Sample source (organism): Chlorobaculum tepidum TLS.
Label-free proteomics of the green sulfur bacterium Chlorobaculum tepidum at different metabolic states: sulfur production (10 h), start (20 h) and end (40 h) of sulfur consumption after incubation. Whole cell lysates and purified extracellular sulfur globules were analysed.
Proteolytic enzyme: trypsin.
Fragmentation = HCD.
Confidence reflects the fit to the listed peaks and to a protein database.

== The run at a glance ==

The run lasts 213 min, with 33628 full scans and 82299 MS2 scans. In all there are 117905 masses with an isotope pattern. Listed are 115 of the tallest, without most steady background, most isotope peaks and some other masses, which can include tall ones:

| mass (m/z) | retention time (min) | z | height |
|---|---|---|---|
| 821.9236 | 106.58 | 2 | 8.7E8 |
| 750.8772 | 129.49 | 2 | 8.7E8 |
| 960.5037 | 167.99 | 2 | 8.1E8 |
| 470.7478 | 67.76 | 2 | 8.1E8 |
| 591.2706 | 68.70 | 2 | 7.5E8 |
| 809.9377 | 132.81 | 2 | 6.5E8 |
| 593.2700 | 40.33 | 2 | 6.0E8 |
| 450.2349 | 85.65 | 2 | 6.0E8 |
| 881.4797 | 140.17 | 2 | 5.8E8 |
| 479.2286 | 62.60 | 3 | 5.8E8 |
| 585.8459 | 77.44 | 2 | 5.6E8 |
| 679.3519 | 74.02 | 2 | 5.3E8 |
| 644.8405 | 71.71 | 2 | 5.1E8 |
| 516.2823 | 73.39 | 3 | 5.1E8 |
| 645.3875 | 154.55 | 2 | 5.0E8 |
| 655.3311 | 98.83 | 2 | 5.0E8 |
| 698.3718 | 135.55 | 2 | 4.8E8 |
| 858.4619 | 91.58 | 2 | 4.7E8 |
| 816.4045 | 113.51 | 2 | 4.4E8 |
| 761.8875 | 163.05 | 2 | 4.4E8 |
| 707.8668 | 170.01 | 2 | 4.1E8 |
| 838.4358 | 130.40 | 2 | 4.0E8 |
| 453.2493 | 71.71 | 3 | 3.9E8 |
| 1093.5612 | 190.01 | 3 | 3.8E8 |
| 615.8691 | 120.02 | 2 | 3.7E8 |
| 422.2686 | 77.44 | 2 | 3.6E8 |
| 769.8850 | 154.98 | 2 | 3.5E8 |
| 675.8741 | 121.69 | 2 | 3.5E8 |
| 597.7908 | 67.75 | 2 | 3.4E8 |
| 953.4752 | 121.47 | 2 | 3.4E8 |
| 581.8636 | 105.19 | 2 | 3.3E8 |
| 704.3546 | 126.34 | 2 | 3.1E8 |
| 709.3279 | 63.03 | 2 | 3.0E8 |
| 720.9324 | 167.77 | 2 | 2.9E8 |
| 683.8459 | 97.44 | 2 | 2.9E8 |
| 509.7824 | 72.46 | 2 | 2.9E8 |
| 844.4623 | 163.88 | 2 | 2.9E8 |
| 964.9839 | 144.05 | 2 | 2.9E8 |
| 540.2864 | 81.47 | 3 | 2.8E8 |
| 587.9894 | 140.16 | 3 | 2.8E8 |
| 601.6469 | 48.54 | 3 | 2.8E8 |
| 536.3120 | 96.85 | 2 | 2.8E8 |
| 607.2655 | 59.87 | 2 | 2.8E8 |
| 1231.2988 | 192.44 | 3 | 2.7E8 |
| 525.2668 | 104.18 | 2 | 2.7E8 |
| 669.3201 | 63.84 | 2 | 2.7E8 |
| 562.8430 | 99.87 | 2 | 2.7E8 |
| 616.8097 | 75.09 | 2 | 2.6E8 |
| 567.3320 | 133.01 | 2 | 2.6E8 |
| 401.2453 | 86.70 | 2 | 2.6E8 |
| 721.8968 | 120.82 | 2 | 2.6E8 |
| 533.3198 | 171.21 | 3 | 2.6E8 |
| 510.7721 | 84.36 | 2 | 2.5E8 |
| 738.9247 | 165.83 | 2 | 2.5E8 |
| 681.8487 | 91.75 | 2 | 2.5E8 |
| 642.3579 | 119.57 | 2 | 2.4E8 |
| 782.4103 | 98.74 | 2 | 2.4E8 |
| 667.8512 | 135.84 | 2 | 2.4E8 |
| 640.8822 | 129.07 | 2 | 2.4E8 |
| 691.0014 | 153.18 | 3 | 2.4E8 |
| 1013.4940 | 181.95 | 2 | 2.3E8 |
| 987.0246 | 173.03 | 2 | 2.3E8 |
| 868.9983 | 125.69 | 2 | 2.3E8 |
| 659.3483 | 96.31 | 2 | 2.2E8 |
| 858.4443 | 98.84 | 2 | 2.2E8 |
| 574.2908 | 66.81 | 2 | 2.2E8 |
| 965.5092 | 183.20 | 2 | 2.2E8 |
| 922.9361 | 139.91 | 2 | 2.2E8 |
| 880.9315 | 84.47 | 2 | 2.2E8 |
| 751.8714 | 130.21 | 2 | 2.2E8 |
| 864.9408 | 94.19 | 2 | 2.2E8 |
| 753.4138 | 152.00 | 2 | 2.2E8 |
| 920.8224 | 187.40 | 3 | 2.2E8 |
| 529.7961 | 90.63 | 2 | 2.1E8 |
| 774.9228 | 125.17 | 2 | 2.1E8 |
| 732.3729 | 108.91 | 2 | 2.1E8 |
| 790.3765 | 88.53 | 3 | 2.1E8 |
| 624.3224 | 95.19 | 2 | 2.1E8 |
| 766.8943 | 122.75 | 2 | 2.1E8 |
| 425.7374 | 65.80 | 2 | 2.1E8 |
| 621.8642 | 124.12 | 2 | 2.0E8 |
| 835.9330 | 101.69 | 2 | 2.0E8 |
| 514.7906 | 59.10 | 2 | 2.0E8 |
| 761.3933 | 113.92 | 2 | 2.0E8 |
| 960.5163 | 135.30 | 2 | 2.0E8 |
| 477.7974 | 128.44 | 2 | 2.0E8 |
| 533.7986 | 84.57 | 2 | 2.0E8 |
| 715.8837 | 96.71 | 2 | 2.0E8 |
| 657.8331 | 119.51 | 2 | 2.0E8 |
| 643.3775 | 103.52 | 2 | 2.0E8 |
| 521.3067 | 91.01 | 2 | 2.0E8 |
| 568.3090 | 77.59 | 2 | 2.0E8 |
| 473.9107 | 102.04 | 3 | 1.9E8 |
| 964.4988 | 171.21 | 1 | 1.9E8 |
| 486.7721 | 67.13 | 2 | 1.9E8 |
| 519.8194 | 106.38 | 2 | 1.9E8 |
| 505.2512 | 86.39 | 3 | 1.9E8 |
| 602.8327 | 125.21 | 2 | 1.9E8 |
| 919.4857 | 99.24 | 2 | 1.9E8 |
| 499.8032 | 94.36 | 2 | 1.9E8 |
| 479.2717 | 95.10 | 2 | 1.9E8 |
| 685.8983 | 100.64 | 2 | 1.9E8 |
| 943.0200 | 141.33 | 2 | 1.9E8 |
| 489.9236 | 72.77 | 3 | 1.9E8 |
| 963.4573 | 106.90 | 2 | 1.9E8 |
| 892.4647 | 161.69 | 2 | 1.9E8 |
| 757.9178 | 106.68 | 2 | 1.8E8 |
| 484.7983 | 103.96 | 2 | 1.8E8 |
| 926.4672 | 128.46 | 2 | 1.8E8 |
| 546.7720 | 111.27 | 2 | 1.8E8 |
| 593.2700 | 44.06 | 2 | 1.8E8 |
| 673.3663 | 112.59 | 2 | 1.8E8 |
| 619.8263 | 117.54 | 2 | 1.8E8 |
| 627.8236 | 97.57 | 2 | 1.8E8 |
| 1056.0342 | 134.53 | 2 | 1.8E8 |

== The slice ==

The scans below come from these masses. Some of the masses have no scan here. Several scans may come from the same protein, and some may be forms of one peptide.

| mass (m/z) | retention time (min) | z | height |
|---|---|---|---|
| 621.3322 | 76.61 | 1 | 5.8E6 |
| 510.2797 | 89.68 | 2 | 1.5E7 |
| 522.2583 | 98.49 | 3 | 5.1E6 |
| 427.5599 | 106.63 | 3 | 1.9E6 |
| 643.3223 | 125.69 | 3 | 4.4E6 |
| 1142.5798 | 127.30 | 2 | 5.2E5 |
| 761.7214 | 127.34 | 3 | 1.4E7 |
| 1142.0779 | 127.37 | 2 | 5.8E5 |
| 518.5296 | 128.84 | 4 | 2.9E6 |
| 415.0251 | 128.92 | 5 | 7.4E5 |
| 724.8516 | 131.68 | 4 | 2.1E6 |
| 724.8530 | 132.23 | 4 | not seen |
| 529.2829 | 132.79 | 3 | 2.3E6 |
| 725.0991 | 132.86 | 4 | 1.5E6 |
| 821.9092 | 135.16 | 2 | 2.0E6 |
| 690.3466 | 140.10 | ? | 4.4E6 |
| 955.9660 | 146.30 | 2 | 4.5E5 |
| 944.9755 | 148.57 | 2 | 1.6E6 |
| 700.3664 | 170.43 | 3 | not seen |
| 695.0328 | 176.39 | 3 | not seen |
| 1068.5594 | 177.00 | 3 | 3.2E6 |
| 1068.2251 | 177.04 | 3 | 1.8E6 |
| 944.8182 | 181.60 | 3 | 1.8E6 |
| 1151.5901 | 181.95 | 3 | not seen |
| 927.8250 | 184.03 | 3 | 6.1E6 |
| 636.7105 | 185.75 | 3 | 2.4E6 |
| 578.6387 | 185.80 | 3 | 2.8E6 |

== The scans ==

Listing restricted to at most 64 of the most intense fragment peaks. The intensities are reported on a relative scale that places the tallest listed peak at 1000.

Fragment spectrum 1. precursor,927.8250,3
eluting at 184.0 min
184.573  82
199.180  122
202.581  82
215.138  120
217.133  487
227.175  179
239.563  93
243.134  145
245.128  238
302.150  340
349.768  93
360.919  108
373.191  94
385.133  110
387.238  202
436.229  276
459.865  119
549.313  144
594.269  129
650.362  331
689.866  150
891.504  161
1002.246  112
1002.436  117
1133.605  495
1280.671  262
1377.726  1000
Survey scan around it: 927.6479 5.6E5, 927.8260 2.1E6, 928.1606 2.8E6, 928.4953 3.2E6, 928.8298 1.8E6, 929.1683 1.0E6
Peak annotations:
y3 436.229
y4 549.313
y5 650.362
y7 891.504
y10 1133.605
y11 1280.671
y12 1377.726
b2 227.175
a2 199.180
IT internal 215.138
PF-CO internal 217.133
LE internal 243.134
PF internal 245.128
PFG internal 302.150
Possible identities: {"LLEVTEAYAPFGLPFGGQQITIFNR": "90%"}

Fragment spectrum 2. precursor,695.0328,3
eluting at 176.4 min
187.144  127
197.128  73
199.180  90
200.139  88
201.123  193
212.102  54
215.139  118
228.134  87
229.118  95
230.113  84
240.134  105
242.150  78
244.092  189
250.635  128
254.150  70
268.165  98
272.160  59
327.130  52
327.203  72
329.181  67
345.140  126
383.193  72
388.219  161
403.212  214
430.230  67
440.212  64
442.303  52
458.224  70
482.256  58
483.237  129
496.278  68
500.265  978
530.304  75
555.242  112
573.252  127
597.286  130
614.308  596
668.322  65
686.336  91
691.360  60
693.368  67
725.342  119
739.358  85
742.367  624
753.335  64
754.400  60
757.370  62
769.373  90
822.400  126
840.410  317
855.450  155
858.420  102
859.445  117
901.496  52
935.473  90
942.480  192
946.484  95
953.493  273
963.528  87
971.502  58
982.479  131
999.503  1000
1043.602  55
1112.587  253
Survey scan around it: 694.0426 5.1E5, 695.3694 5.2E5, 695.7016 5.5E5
Peak annotations:
y3 403.212
y4 500.265
y4²⁺ 250.635
y5 614.308
y6 742.367
y7 855.450
y8 942.480
y9 999.503
y10 1112.587
b3 230.113
b4 345.140
b5 458.224
b6 573.252
b7 686.336
b8 757.370
b9 858.420
b10 971.502
y4-H2O 482.256
y4-NH3 483.237
y5-NH3 597.286
y6-NH3 725.342
y9-NH3 982.479
b3-H2O 212.102
b4-H2O 327.130
b5-H2O 440.212
b6-H2O 555.242
b7-H2O 668.322
b8-H2O 739.358
b9-H2O 840.410
b10-H2O 953.493
a5 430.230
TL-CO internal 187.144
TL-H2O internal 197.128
SI internal 201.123
TL internal 215.139
DL internal 229.118
IQ internal 242.150
SIQ internal 329.181
Possible identities: {"AGTDLDLATLIGSIQNPPMR": "99%"}

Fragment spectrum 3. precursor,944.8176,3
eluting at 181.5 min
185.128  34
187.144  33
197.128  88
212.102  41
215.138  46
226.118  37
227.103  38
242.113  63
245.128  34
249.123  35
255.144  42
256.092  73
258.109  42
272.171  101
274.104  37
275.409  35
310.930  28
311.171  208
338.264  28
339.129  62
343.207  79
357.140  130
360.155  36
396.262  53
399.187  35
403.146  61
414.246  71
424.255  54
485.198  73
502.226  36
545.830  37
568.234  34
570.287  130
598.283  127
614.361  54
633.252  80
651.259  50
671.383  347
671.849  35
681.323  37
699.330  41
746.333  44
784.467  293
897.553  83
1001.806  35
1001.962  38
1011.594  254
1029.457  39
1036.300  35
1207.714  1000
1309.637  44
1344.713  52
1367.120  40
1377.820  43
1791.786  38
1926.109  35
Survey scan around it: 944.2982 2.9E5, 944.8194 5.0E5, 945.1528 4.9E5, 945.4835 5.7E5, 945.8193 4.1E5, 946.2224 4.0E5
Peak annotations:
y2 272.171
y3 343.207
y4 414.246
y6 614.361
y7 671.383
y8 784.467
y9 897.553
y10 1011.594
y12 1207.714
y14 1377.820
b3 274.104
b4 403.146
b6 651.259
y2-NH3 255.144
b3-H2O 256.092
b6-H2O 633.252
b7-H2O 746.333
LA internal 185.128
TI-CO internal 187.144
PV internal 197.128
TI internal 215.138
PGS internal 242.113
FT internal 249.123
PVN internal 311.171
PGSD internal 357.140
IPVN internal 424.255
PGSDAG internal 485.198
Possible identities: {"DSAEFTIYTPGSDAGIPVNILGSLAAPR": "90%"}

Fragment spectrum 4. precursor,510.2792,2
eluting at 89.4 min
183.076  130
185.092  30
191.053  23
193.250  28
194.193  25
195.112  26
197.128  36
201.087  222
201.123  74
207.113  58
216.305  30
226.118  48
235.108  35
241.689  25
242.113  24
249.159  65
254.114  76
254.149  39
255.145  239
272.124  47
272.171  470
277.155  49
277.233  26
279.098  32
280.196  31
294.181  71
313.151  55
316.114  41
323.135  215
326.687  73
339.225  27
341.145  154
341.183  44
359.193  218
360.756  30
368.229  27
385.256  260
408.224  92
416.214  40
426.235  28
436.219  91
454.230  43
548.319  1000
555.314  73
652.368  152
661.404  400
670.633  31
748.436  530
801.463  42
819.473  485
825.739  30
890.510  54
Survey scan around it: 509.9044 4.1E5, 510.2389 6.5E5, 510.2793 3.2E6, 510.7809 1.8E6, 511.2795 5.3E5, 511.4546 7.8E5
Peak annotations:
y2 272.171
y3 385.256
y4 548.319
y5 661.404
y6 748.436
y7 819.473
y8 890.510
b2 201.087
b3 272.124
y2-NH3 255.145
y3-NH3 368.229
y7-H2O 801.463
b2-H2O 183.076
b3-H2O 254.114
b4-H2O 341.145
b5-H2O 454.230
SL internal 201.123
LY-CO internal 249.159
LY internal 277.155
Possible identities: {"EAASLYIPR": "99%"}

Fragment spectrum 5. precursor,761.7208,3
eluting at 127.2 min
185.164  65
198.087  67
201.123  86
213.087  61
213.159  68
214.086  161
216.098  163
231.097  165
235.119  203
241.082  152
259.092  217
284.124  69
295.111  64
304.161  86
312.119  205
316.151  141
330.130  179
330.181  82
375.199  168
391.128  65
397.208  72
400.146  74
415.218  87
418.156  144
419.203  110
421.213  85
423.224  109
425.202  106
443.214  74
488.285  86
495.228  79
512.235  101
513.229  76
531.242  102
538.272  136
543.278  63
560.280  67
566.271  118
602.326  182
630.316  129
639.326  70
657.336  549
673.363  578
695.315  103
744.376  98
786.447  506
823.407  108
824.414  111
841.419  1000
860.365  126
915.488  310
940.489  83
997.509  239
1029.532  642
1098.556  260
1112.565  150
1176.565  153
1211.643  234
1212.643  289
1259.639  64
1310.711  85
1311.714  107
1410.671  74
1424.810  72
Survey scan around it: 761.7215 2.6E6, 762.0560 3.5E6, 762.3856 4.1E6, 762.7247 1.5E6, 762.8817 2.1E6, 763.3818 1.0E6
Peak annotations:
y3 423.224
y4 560.280
y5 657.336
y7 841.419
y7²⁺ 421.213
y8 940.489
y9 997.509
y10 1098.556
y11 1211.643
y12 1310.711
b2 259.092
b3 330.130
b4 443.214
b8 860.365
y5-H2O 639.326
y7-H2O 823.407
b2-H2O 241.082
b3-H2O 312.119
b4-H2O 425.202
b5-H2O 512.235
a2 231.097
a4 415.218
IV-CO internal 185.164
SQ-H2O internal 198.087
IV internal 213.159
SQ internal 216.098
PH internal 235.119
SDI internal 316.151
SQSD internal 418.156
PSPH internal 419.203
PSPHF internal 566.271
PSPHFE internal 695.315
y7-H2O isotope 824.414
y11 isotope 1212.643
y12 isotope 1311.714
Possible identities: {"EEALSQSDIVITGVPSPHFEK": "99%"}
Probable second peptide in the scan: ISFM(+15.99)NEIANIAER, charge 2, m/z 762.38; its peaks: b2 201.123, y2 304.161, y3 375.199, y4 488.285, b4 495.228, y5 602.326, y6 673.363, y7 786.447, y8 915.488, y9 1029.532, y10 1176.565, y12 1410.671

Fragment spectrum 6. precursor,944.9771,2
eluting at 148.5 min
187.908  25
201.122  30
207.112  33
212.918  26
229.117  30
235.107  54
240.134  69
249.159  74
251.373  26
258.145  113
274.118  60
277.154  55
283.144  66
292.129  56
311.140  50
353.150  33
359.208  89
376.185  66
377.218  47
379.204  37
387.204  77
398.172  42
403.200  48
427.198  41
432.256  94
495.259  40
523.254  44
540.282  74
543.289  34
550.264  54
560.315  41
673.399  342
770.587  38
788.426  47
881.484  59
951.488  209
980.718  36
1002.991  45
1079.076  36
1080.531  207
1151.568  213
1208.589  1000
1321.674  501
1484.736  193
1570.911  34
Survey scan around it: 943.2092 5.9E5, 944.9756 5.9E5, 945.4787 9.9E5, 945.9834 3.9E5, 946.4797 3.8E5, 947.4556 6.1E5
Peak annotations:
y4 432.256
y5 560.315
y6 673.399
y7 788.426
y8 951.488
y9 1080.531
y10 1151.568
y11 1208.589
y12 1321.674
y13 1484.736
b3 258.145
y5-NH3 543.289
b3-H2O 240.134
b4-H2O 387.204
b5-H2O 550.264
DL-CO internal 201.122
SF-CO internal 207.112
DL internal 229.117
SF internal 235.107
YL-CO internal 249.159
GSF-H2O internal 274.118
YL internal 277.154
FY-CO internal 283.144
GSF internal 292.129
FY internal 311.140
SFY internal 398.172
Possible identities: {"LGSFYLGAEYDLQSGLR": "99%"}

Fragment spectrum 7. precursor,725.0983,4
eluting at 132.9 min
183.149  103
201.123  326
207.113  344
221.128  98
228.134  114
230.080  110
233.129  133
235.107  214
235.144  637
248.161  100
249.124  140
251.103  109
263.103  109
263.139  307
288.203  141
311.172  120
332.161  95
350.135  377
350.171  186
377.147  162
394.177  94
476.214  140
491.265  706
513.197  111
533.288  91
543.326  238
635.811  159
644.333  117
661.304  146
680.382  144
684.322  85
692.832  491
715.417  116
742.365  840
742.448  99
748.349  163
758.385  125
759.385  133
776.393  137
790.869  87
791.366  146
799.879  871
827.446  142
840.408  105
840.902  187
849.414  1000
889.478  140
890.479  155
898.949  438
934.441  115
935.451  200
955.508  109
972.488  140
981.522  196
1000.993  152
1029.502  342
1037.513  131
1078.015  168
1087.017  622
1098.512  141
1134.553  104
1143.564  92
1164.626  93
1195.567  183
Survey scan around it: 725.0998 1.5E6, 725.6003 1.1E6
Peak annotations:
y6 715.417
y8 981.522
y8²⁺ 491.265
y11²⁺ 635.811
y12²⁺ 692.832
y13²⁺ 742.365
y14²⁺ 799.879
y15²⁺ 849.414
y16²⁺ 898.949
y17²⁺ 972.488
y18²⁺ 1000.993
y19²⁺ 1029.502
y20²⁺ 1087.017
y21²⁺ 1143.564
b2 263.139
b3 350.171
y4-NH3²⁺ 228.134
y12-NH3²⁺ 684.322
y14-H2O²⁺ 790.869
y14-NH3²⁺ 791.366
y15-H2O²⁺ 840.408
y15-NH3²⁺ 840.902
y20-H2O²⁺ 1078.015
y21-H2O²⁺ 1134.553
b3-H2O 332.161
a2 235.144
VT internal 201.123
SF-CO internal 207.113
SF internal 235.107
YS internal 251.103
FD internal 263.103
SFD internal 350.135
N(+0.98)GGF internal 377.147
YSFD internal 513.197
Possible identities: {"VYSFDIN(+0.98)GGFVVDVNSSDHESRPVTR": "99%"}

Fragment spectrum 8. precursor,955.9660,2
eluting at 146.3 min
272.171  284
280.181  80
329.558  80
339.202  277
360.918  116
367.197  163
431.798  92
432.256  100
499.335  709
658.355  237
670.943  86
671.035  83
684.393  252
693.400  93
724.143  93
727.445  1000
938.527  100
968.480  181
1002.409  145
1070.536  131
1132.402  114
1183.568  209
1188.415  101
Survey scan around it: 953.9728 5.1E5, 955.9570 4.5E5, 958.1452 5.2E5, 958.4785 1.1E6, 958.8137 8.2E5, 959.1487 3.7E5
Peak annotations:
y3 432.256
y5 658.355
y7 968.480
y9 1183.568
b4 367.197
a4 339.202
Possible identities: {"(-17.03)-QVGVFDVNTFYPEKER": "90%"}

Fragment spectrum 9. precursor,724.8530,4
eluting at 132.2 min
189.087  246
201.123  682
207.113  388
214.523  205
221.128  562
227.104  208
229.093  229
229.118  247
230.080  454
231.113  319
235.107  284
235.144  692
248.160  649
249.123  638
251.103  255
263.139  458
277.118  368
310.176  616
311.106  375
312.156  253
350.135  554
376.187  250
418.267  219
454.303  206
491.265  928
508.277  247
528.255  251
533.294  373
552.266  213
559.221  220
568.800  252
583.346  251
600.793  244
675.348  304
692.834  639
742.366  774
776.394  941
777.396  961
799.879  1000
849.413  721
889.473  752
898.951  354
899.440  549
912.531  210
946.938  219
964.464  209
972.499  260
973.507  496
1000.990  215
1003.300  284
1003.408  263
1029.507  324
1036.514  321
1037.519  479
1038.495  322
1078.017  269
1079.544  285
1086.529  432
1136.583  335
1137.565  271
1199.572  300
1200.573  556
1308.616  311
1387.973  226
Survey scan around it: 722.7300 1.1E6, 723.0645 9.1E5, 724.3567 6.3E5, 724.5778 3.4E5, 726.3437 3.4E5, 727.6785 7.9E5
Compared with scan 7, this peptide measures about 0.98 Da lighter. The peaks in common include that scan's y8²⁺, y12²⁺, y13²⁺, y14²⁺, y15²⁺, y16²⁺, y18²⁺ and y19²⁺. Moved by the same mass, divided by the ion's charge: scan 7's y20²⁺ to 1086.529.
Peak annotations:
y8²⁺ 491.265
y12²⁺ 692.834
y13²⁺ 742.366
y14²⁺ 799.879
y15²⁺ 849.413
y16²⁺ 898.951
y18²⁺ 1000.990
y19²⁺ 1029.507
y20²⁺ 1086.529
y22²⁺ 1200.573
b2 263.139
b11 1199.572
y20-NH3²⁺ 1078.017
y24-H2O²⁺ 1308.616
a2 235.144
NGG internal 229.093
SFD internal 350.135
FDI internal 376.187
Possible identities: {"VYSFDINGGFVVDVNSSDHESRPVTR": "90%"}

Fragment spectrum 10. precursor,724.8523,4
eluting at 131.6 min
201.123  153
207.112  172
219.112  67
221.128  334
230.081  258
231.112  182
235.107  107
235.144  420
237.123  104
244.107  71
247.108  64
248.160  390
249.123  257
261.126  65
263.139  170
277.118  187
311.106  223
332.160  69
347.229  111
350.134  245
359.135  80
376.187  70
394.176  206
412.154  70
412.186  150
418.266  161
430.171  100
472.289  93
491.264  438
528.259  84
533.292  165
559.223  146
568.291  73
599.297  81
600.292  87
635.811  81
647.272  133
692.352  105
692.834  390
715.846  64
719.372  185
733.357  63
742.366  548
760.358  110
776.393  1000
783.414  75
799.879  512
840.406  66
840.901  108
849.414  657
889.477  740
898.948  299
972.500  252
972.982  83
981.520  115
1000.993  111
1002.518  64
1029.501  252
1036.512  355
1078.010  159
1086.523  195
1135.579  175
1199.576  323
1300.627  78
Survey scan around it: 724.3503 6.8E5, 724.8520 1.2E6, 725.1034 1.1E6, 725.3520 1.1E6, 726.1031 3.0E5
Same precursor as scan 9. Shared peaks include scan 9's y12²⁺, y13²⁺, y14²⁺, y15²⁺, y16²⁺, y18²⁺, y19²⁺ and y20²⁺.
Peak annotations:
y4 472.289
y8 981.520
y8²⁺ 491.264
y11²⁺ 635.811
y12²⁺ 692.834
y13²⁺ 742.366
y14²⁺ 799.879
y15²⁺ 849.414
y16²⁺ 898.948
y18²⁺ 1000.993
y19²⁺ 1029.501
y20²⁺ 1086.523
b2 263.139
b11 1199.576
y13-H2O²⁺ 733.357
y15-H2O²⁺ 840.406
y15-NH3²⁺ 840.901
y20-NH3²⁺ 1078.010
b3-H2O 332.160
a2 235.144
VT internal 201.123
SF-CO internal 207.112
SF internal 235.107
SFD internal 350.134
FDI internal 376.187
Possible identities: {"VYSFDINGGFVVDVNSSDHESRPVTR": "99%"}
Probable second peptide in the scan: FTYM(+15.99)LGWDAVTK, charge 2, m/z 724.35; its peaks: y2 248.160, b2 249.123, y3 347.229, b3 412.186, y4 418.266, y5 533.292, b4 559.223, y6 719.372, y7 776.393, y8 889.477, y9 1036.512, y11 1300.627

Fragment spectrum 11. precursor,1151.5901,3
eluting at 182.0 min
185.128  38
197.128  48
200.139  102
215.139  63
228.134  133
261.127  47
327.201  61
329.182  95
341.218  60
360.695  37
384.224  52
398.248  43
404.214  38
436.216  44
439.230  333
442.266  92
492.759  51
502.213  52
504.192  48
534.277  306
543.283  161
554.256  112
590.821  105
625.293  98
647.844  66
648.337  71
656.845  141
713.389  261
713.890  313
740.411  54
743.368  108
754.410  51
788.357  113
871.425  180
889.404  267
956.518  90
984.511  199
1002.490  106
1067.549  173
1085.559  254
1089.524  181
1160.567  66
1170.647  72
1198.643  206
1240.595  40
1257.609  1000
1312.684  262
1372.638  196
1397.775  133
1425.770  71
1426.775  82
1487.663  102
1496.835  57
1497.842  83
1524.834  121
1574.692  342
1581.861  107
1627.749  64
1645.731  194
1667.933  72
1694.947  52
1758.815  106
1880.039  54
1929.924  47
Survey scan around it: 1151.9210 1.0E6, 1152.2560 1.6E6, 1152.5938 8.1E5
Peak annotations:
y3 439.230
y4 554.256
y5 625.293
y6 788.357
y7 889.404
y8 1002.490
y9 1089.524
y10 1160.567
y11 1257.609
y12 1372.638
y13 1487.663
y14 1574.692
y15 1645.731
y16 1758.815
b3 398.248
b6 743.368
b7 871.425
b7²⁺ 436.216
b8 984.511
b8²⁺ 492.759
b9 1085.559
b9²⁺ 543.283
b10 1198.643
b11 1312.684
b11²⁺ 656.845
b12 1425.770
b12²⁺ 713.389
b13 1524.834
b14 1581.861
b15 1694.947
b9-H2O 1067.549
b9-H2O²⁺ 534.277
b10-H2O²⁺ 590.821
b11-H2O²⁺ 647.844
b11-NH3²⁺ 648.337
b13-NH3²⁺ 754.410
a8 956.518
a10 1170.647
a12 1397.775
a13 1496.835
LA internal 185.128
LT-H2O internal 197.128
IN-CO internal 200.139
LT internal 215.139
IN internal 228.134
NIV internal 327.201
QIS internal 329.182
INI internal 341.218
NIVG internal 384.224
LTIN internal 442.266
b12²⁺ isotope 713.890
b12 isotope 1426.775
a13 isotope 1497.842
Possible identities: {"RQISEEQLTINIVGILASDDPASITYADYTR": "99%"}

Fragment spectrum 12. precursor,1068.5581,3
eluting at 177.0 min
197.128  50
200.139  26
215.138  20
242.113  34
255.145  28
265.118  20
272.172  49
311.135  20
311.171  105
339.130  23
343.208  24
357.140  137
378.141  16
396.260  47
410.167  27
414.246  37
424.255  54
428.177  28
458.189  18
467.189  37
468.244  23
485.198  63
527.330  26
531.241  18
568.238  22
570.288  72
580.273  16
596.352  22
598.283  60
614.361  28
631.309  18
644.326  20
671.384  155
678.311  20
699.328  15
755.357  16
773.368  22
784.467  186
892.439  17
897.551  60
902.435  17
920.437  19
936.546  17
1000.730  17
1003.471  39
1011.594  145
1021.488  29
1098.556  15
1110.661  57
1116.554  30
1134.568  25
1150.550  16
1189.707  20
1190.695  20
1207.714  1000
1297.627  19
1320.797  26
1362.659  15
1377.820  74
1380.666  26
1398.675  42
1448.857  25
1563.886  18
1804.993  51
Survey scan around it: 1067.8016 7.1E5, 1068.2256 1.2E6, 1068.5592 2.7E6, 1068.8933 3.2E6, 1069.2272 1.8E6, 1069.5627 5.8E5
Peak annotations:
y2 272.172
y3 343.208
y4 414.246
y5 527.330
y6 614.361
y7 671.384
y8 784.467
y9 897.551
y10 1011.594
y11 1110.661
y12 1207.714
y13 1320.797
y14 1377.820
y15 1448.857
y16 1563.886
y19 1804.993
b6 644.326
b7 773.368
b8 920.437
b9 1021.488
b10 1134.568
b11 1297.627
b12 1398.675
y2-NH3 255.145
y6-H2O 596.352
y12-H2O 1189.707
y12-NH3 1190.695
b4-H2O 468.244
b7-H2O 755.357
b9-H2O 1003.471
b10-H2O 1116.554
b12-H2O 1380.666
a2 215.138
a8 892.439
PV internal 197.128
PGS internal 242.113
YT internal 265.118
PVN internal 311.171
PGSD internal 357.140
IPVN internal 424.255
PGSDA internal 428.177
PGSDAG internal 485.198
Possible identities: {"ELKDSAEFTIYTPGSDAGIPVNILGSLAAPR at M+1": "99%"}

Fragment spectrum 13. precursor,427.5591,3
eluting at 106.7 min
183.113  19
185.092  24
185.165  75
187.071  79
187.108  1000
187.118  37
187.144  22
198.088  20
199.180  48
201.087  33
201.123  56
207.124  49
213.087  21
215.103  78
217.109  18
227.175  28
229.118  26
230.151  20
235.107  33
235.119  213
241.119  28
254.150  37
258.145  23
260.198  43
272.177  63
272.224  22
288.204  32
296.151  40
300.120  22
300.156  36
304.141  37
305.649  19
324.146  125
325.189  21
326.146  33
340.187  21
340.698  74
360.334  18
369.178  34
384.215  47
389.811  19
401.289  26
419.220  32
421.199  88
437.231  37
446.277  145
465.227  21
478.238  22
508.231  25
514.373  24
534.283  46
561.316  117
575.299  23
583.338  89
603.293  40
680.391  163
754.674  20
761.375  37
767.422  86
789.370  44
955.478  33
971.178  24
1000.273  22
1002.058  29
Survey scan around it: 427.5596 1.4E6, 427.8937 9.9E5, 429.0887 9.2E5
Peak annotations:
y2 260.198
y3 446.277
y4 583.338
y5 680.391
y5²⁺ 340.698
y6 767.422
y6²⁺ 384.215
b2 215.103
a2 187.108
LS-H2O internal 183.113
SP internal 185.092
EG internal 187.071
LS internal 201.123
PH-CO internal 207.124
VE internal 229.118
PH internal 235.119
GLS internal 258.145
HW-CO internal 296.151
EGL internal 300.156
HW internal 324.146
PHW internal 421.199
HWI internal 437.231
SPHW internal 508.231
PHWI internal 534.283
Possible identities: {"DVEGLSPHWIK": "99%"}

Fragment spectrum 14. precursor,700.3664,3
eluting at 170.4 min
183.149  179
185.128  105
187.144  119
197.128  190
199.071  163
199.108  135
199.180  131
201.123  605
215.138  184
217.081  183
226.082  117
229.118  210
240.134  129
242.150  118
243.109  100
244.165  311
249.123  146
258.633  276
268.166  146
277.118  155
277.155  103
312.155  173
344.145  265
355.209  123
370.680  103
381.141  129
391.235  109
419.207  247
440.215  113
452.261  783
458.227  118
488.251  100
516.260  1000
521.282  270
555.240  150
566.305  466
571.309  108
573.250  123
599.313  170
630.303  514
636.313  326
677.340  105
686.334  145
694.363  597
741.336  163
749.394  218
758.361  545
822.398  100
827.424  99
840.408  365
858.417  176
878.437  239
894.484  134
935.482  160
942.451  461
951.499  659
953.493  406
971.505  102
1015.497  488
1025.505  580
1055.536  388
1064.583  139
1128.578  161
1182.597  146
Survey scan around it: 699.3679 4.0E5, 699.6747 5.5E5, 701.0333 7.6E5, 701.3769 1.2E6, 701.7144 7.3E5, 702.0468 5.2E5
Relative to scan 2, the neutral mass is about 16.00 Da heavier. Shared peaks include that scan's b5, b6, b7, b9 and b10. Shifted by that mass, divided by the ion's charge: that scan's y3 to 419.207, y4 to 516.260, y4²⁺ to 258.633, y5 to 630.303, y6 to 758.361.
Peak annotations:
y3 419.207
y4 516.260
y4²⁺ 258.633
y5 630.303
y6 758.361
y9 1015.497
y10 1128.578
y17²⁺ 935.482
b5 458.227
b6 573.250
b7 686.334
b9 858.417
b10 971.505
y3-CH4SO 355.209
y4-CH4SO 452.261
y5-CH4SO 566.305
y6-NH3 741.336
y8-CH4SO 894.484
y9-CH4SO 951.499
y10-CH4SO 1064.583
b5-H2O 440.215
b6-H2O 555.240
b9-H2O 840.408
b10-H2O 953.493
parent-H2O³⁺ 694.363
DLD internal 344.145
Possible identities: {"AGTDLDLATLIGSIQNPPM(+15.99)R": "99%"}

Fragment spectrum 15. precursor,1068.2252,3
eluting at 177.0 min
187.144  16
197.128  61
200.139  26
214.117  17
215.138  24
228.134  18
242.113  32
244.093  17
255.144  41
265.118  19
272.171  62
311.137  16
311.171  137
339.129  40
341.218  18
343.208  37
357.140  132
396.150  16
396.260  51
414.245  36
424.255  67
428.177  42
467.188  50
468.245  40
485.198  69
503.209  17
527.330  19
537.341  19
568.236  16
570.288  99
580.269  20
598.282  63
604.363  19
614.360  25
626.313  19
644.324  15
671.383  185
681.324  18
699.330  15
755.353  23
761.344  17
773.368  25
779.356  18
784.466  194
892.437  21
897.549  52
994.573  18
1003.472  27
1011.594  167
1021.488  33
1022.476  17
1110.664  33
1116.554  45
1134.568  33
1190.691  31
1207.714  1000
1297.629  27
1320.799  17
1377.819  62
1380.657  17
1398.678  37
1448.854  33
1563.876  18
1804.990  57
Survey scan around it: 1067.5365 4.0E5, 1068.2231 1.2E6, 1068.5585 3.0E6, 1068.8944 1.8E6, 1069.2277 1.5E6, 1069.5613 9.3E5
Relative to scan 3, the neutral mass is about 370.22 Da heavier. The peaks in common include scan 3's y4, y6, y7, y8, y9, y10, y12 and y14. Moved by the same mass: that scan's b3 to 644.324 (b6 here), b4 to 773.368 (b7 here), b6 to 1021.488 (b9 here).
Peak annotations:
y2 272.171
y3 343.208
y4 414.245
y5 527.330
y6 614.360
y7 671.383
y8 784.466
y9 897.549
y10 1011.594
y11 1110.664
y12 1207.714
y12²⁺ 604.363
y13 1320.799
y14 1377.819
y15 1448.854
y16 1563.876
y19 1804.990
b6 644.324
b7 773.368
b9 1021.488
b10 1134.568
b11 1297.629
b12 1398.678
y2-NH3 255.144
y10-NH3 994.573
y12-NH3 1190.691
b4-H2O 468.245
b6-H2O 626.313
b7-H2O 755.353
b9-H2O 1003.472
b10-H2O 1116.554
b12-H2O 1380.657
a2 215.138
PV internal 197.128
NI-CO internal 200.139
VN internal 214.117
NI internal 228.134
PGS internal 242.113
DAG internal 244.093
YT internal 265.118
PVN internal 311.171
NIL internal 341.218
PGSD internal 357.140
IPVN internal 424.255
PGSDA internal 428.177
PGSDAG internal 485.198
PVNIL internal 537.341
Possible identities: {"ELKDSAEFTIYTPGSDAGIPVNILGSLAAPR": "99%"}

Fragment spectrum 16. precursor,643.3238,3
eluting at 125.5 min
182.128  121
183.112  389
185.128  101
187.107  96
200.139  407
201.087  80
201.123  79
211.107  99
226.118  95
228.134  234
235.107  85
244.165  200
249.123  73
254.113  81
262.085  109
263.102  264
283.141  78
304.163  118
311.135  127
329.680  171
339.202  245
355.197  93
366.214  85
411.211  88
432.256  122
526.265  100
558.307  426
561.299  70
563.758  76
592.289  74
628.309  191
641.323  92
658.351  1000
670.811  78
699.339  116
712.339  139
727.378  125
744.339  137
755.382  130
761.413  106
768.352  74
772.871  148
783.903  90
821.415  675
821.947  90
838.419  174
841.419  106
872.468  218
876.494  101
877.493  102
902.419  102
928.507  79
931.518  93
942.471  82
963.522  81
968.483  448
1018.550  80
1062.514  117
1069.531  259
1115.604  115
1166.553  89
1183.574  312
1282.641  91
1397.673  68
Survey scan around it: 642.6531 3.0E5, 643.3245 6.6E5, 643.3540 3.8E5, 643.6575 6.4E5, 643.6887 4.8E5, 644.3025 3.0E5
Against scan 8, this peptide measures about 17.03 Da heavier. The peaks in common include that scan's y3, y5, y7 and y9.
Peak annotations:
y2 304.163
y3 432.256
y4 561.299
y5 658.351
y5²⁺ 329.680
y6 821.415
y6²⁺ 411.211
y7 968.483
y8 1069.531
y9 1183.574
y9²⁺ 592.289
y10 1282.641
y11 1397.673
y11²⁺ 699.339
y12²⁺ 772.871
b2 228.134
y5-NH3 641.323
y8-H2O²⁺ 526.265
y9-NH3 1166.553
b2-NH3 211.107
b4-H2O 366.214
b6-H2O 628.309
b7-H2O 727.378
b8-H2O 841.419
b9-H2O 942.471
a2 200.139
FD-CO internal 235.107
TF internal 249.123
FD internal 263.102
PEK internal 355.197
Possible identities: {"QVGVFDVNTFYPEKER": "99%"}

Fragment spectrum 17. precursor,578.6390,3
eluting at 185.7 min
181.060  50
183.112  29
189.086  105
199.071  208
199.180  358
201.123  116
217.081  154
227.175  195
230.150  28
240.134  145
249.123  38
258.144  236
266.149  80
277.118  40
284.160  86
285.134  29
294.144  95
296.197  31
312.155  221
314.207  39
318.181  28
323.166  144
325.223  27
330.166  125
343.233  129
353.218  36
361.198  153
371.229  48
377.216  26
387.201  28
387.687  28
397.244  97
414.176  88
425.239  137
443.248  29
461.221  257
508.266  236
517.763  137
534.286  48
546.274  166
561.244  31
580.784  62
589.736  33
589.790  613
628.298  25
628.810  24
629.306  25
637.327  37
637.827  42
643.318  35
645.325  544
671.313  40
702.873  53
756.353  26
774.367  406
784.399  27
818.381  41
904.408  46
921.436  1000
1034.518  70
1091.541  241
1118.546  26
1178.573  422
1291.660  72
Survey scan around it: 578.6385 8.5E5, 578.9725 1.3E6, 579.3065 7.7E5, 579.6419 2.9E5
Peak annotations:
y2 361.198
y3 508.266
y4 645.325
y4²⁺ 323.166
y5 774.367
y5²⁺ 387.687
y6 921.436
y6²⁺ 461.221
y7 1034.518
y7²⁺ 517.763
y8 1091.541
y8²⁺ 546.274
y9 1178.573
y9²⁺ 589.790
y10 1291.660
y11²⁺ 702.873
b2 217.081
b3 330.166
b4 443.248
y4-NH3 628.298
y5-H2O 756.353
y6-NH3 904.408
y9-H2O²⁺ 580.784
y10-H2O²⁺ 637.327
b2-H2O 199.071
b3-H2O 312.155
b4-H2O 425.239
a2 189.086
SI-H2O internal 183.112
IL-CO internal 199.180
SI internal 201.123
IL internal 227.175
LSG-H2O internal 240.134
FE-CO internal 249.123
LSG internal 258.144
FE internal 277.118
HF internal 285.134
SIL-H2O internal 296.197
SIL internal 314.207
GIF internal 318.181
LLSG internal 371.229
FEH internal 414.176
FEHF internal 561.244
y10-H2O²⁺ isotope 637.827
Possible identities: {"ESILLSGIFEHFWR": "99%"}

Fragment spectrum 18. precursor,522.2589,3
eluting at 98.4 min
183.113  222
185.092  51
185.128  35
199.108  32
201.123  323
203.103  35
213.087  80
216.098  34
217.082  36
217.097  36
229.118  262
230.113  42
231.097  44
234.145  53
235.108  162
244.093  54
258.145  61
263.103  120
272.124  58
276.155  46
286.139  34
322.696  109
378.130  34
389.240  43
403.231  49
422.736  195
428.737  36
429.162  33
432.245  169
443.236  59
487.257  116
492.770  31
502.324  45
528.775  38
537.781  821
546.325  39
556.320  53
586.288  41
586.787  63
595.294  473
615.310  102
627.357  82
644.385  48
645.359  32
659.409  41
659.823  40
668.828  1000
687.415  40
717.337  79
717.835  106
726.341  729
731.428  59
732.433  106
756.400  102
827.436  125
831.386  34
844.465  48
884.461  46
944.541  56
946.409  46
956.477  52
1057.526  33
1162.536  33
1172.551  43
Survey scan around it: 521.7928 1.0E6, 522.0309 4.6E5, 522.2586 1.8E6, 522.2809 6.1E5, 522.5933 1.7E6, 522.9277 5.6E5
Peak annotations:
y5 644.385
y5²⁺ 322.696
y7 844.465
y7²⁺ 422.736
y8²⁺ 487.257
y9²⁺ 537.781
y10²⁺ 595.294
y11²⁺ 668.828
y12²⁺ 726.341
b2 229.118
y3-NH3 443.236
y4-NH3 556.320
y5-NH3 627.357
y6-NH3 756.400
y7-NH3 827.436
y8-NH3 956.477
y9-NH3 1057.526
y9-H2O²⁺ 528.775
y10-NH3 1172.551
y10-H2O²⁺ 586.288
y10-NH3²⁺ 586.787
y11-H2O²⁺ 659.823
y12-H2O²⁺ 717.337
y12-NH3²⁺ 717.835
a2 201.123
AI internal 185.128
TE-CO internal 203.103
TE-H2O internal 213.087
DT internal 217.082
TE internal 231.097
DF-CO internal 235.108
DF internal 263.103
AEA internal 272.124
DFD internal 378.130
Possible identities: {"LDFDTEAEAIRER": "99%"}

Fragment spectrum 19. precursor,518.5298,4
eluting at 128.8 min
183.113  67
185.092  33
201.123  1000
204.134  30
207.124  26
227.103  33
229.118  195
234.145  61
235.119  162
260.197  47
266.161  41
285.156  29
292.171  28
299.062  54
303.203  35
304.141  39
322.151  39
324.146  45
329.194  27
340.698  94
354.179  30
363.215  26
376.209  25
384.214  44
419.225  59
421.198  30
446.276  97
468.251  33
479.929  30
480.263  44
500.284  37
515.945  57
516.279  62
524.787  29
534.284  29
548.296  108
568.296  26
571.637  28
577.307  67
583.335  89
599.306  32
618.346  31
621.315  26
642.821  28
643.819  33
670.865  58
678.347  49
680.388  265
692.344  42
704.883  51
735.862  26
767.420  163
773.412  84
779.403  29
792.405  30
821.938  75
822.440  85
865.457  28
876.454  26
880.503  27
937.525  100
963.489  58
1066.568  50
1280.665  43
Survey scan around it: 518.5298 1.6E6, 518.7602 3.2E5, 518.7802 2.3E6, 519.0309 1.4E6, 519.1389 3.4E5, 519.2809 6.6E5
Relative to scan 13, this peptide measures about 790.43 Da heavier. Recurring here: scan 13's y2, y3, y4, y5, y5²⁺, y6 and y6²⁺.
Peak annotations:
y2 260.197
y3 446.276
y4 583.335
y4²⁺ 292.171
y5 680.388
y5²⁺ 340.698
y6 767.420
y6²⁺ 384.214
y7 880.503
y8 937.525
y9 1066.568
y11 1280.665
y12²⁺ 704.883
y13²⁺ 773.412
y13³⁺ 515.945
y14²⁺ 821.938
y14³⁺ 548.296
y15²⁺ 865.457
y15³⁺ 577.307
b2 229.118
y9-H2O²⁺ 524.787
a2 201.123
SP internal 185.092
PH-CO internal 207.124
PH internal 235.119
HK internal 266.161
SPH-H2O internal 304.141
SPH internal 322.151
HW internal 324.146
PHK internal 363.215
PHW internal 421.198
PHWI internal 534.284
y13³⁺ isotope 516.279
y14²⁺ isotope 822.440
Possible identities: {"DLISPHKDVEGLSPHWIK": "99%"}

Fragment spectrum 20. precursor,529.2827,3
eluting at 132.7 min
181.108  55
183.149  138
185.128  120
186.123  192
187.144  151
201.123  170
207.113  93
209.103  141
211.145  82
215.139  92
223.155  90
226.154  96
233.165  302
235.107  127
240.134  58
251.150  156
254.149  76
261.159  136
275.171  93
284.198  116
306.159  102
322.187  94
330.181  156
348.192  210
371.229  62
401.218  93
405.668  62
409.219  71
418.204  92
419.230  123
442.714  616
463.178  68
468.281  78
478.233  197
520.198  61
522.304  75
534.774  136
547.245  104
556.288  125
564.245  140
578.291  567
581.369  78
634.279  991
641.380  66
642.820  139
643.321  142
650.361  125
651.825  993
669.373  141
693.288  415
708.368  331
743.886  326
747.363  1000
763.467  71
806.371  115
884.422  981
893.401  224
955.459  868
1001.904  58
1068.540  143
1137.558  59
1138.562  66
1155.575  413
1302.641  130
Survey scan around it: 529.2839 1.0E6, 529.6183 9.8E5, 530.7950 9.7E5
Peak annotations:
y3 418.204
y4 547.245
y5 634.279
y6 747.363
y7 884.422
y7²⁺ 442.714
y8 955.459
y8²⁺ 478.233
y9 1068.540
y9²⁺ 534.774
y10 1155.575
y10²⁺ 578.291
y11 1302.641
y11²⁺ 651.825
y12²⁺ 708.368
y13²⁺ 743.886
b3 284.198
y10-H2O 1137.558
y11-H2O²⁺ 642.820
AH-CO internal 181.108
AI internal 185.128
SL internal 201.123
FS-CO internal 207.113
AH internal 209.103
HL-CO internal 223.155
IF-CO internal 233.165
FS internal 235.107
HL internal 251.150
IF internal 261.159
LAH internal 322.187
IFS-H2O internal 330.181
IFS internal 348.192
SLAH internal 409.219
AIFS internal 419.230
y11-H2O²⁺ isotope 643.321
y10-H2O isotope 1138.562
Possible identities: {"VAIFSLAHLSENER": "99%"}

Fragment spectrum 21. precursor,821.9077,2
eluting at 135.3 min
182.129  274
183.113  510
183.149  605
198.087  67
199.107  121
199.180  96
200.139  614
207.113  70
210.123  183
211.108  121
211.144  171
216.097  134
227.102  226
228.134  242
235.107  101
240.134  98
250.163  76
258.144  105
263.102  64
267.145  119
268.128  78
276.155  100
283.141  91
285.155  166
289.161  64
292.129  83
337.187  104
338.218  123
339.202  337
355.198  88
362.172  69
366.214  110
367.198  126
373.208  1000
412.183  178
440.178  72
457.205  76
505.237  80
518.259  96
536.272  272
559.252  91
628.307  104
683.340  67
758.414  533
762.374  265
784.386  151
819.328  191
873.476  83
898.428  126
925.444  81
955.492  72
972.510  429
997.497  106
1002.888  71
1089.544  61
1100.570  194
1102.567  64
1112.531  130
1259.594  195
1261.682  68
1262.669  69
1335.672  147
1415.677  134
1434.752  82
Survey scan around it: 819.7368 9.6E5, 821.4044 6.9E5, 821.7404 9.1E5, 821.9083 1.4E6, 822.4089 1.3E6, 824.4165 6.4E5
Against scan 16, the neutral mass is about 285.15 Da lighter. The peaks in common include that scan's b2. Moved by the same mass: that scan's y4 to 276.155 (y2 here), y5 to 373.208 (y3 here), y6 to 536.272 (y4 here), y7 to 683.340 (y5 here), y8 to 784.386 (y6 here).
Peak annotations:
y2 276.155
y3 373.208
y4 536.272
y5 683.340
y6 784.386
y7 898.428
y8 997.497
y9 1112.531
y10 1259.594
y12 1415.677
b2 228.134
b3 285.155
y2-H2O 258.144
y3-H2O 355.198
y4-H2O 518.259
b2-H2O 210.123
b2-NH3 211.108
b3-H2O 267.145
b3-NH3 268.128
b4-H2O 366.214
b4-NH3 367.198
b6-H2O 628.307
b10-H2O 1089.544
a2 200.139
NT-H2O internal 198.087
PE-CO internal 199.107
NT internal 216.097
PE internal 227.102
FD-CO internal 235.107
FD internal 263.102
VFD internal 362.172
TFY internal 412.183
Possible identities: {"QVGVFDVNTFYPEK": "99%"}
Probable second peptide in the scan: QNDVSQM(+15.99)PIVSFGAPIGSISENR, charge 3, m/z 821.41; its peaks: y2 289.161, b4 457.205, y4 505.237, y7 762.374, b7 819.328, y9 972.510, y11 1100.570

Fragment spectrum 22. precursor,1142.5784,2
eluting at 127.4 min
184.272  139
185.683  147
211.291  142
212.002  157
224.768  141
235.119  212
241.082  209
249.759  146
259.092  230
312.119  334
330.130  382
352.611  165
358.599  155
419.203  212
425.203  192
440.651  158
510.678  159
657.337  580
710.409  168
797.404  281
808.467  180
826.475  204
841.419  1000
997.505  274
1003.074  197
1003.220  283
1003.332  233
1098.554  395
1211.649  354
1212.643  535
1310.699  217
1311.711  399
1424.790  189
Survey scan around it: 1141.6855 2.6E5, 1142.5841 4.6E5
Peak annotations:
y5 657.337
y7 841.419
y9 997.505
y10 1098.554
y11 1211.649
y12 1310.699
b2 259.092
b3 330.130
b2-H2O 241.082
b3-H2O 312.119
b4-H2O 425.203
PH internal 235.119
PSPH internal 419.203
y11 isotope 1212.643
y12 isotope 1311.711
Possible identities: {"EEALSQSDIVITGVPSPHFEK at M+1": "90%"}

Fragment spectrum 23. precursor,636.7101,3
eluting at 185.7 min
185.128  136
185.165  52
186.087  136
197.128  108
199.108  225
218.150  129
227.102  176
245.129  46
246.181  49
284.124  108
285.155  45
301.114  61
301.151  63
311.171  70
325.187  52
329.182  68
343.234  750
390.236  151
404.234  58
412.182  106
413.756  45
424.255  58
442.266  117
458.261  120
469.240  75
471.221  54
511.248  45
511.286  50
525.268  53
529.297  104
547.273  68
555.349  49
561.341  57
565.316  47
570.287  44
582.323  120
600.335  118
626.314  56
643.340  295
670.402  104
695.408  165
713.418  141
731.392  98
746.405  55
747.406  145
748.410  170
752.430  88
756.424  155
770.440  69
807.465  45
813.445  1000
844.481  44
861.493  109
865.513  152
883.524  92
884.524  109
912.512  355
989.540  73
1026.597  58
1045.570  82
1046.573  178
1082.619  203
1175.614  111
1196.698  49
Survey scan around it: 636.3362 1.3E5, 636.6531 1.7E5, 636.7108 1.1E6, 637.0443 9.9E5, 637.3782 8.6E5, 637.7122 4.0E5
Peak annotations:
y2 246.181
y3 343.234
y4 458.261
y6 643.340
y7 756.424
y8 813.445
y9 912.512
y11 1082.619
b2 185.128
b5 442.266
b6 529.297
b7 600.335
b8 713.418
b10 883.524
y6-NH3 626.314
b4-H2O 325.187
b5-H2O 424.255
b6-H2O 511.286
b7-H2O 582.323
b8-H2O 695.408
b10-H2O 865.513
NA internal 186.087
PV internal 197.128
ADP internal 284.124
GIN internal 285.155
NAD internal 301.114
AGTV internal 329.182
Possible identities: {"IAGTVSALLGLVGINADPVK": "99%"}

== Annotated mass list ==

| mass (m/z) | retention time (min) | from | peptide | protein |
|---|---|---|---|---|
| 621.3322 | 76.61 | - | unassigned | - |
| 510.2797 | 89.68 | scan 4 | EAASLYIPR | mtd |
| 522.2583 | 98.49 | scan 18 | LDFDTEAEAIRER | Helicase HerA central domain-containing protein (Q8KDF6) |
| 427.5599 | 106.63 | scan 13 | DVEGLSPHWIK | mtd |
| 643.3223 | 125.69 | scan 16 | QVGVFDVNTFYPEKER | Helicase HerA central domain-containing protein (Q8KDF6) |
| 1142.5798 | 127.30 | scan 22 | EEALSQSDIVITGVPSPHFEK at M+1 | mtd |
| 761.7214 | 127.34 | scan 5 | EEALSQSDIVITGVPSPHFEK | mtd |
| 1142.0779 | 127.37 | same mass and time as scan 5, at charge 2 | EEALSQSDIVITGVPSPHFEK | mtd |
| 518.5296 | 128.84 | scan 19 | DLISPHKDVEGLSPHWIK | mtd |
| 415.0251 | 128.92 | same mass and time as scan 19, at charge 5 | DLISPHKDVEGLSPHWIK | mtd |
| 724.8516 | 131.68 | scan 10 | VYSFDINGGFVVDVNSSDHESRPVTR | mtd |
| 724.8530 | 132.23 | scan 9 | VYSFDINGGFVVDVNSSDHESRPVTR | mtd |
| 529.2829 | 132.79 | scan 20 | VAIFSLAHLSENER | Helicase HerA central domain-containing protein (Q8KDF6) |
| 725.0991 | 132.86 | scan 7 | VYSFDIN(+0.98)GGFVVDVNSSDHESRPVTR | mtd |
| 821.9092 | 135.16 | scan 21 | QVGVFDVNTFYPEK | Helicase HerA central domain-containing protein (Q8KDF6) |
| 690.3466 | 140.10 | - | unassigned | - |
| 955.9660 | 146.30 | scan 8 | (-17.03)-QVGVFDVNTFYPEKER | Helicase HerA central domain-containing protein (Q8KDF6) |
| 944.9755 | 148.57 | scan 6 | LGSFYLGAEYDLQSGLR | Helicase HerA central domain-containing protein (Q8KDF6) |
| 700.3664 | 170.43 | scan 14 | AGTDLDLATLIGSIQNPPM(+15.99)R | Helicase HerA central domain-containing protein (Q8KDF6) |
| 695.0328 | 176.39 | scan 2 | AGTDLDLATLIGSIQNPPMR | Helicase HerA central domain-containing protein (Q8KDF6) |
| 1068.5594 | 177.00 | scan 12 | ELKDSAEFTIYTPGSDAGIPVNILGSLAAPR at M+1 | Helicase HerA central domain-containing protein (Q8KDF6) |
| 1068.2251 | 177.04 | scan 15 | ELKDSAEFTIYTPGSDAGIPVNILGSLAAPR | Helicase HerA central domain-containing protein (Q8KDF6) |
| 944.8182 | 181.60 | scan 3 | DSAEFTIYTPGSDAGIPVNILGSLAAPR | Helicase HerA central domain-containing protein (Q8KDF6) |
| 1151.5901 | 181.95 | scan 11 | RQISEEQLTINIVGILASDDPASITYADYTR | mtd |
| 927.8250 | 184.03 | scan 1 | LLEVTEAYAPFGLPFGGQQITIFNR | mtd |
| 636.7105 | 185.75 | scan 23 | IAGTVSALLGLVGINADPVK | Helicase HerA central domain-containing protein (Q8KDF6) |
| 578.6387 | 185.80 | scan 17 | ESILLSGIFEHFWR | Helicase HerA central domain-containing protein (Q8KDF6) |

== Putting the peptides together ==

- Scans 1, 4, 5, 7, 9, 10, 11, 13, 19 and 22: 7 peptides of Methylenetetrahydrofolate dehydrogenase (mtd, Q8KEH0). These scans cover residues 19-49, 102-119, 148-172, 191-237 and 264-272 of its 296 residues.
- Scans 2, 3, 6, 8, 12, 14, 15, 16, 17, 18, 20, 21 and 23: 10 peptides of Helicase HerA central domain-containing protein (CT1094, Q8KDF6). These scans cover residues 8-24, 135-198, 201-250 and 290-303 of its 847 residues.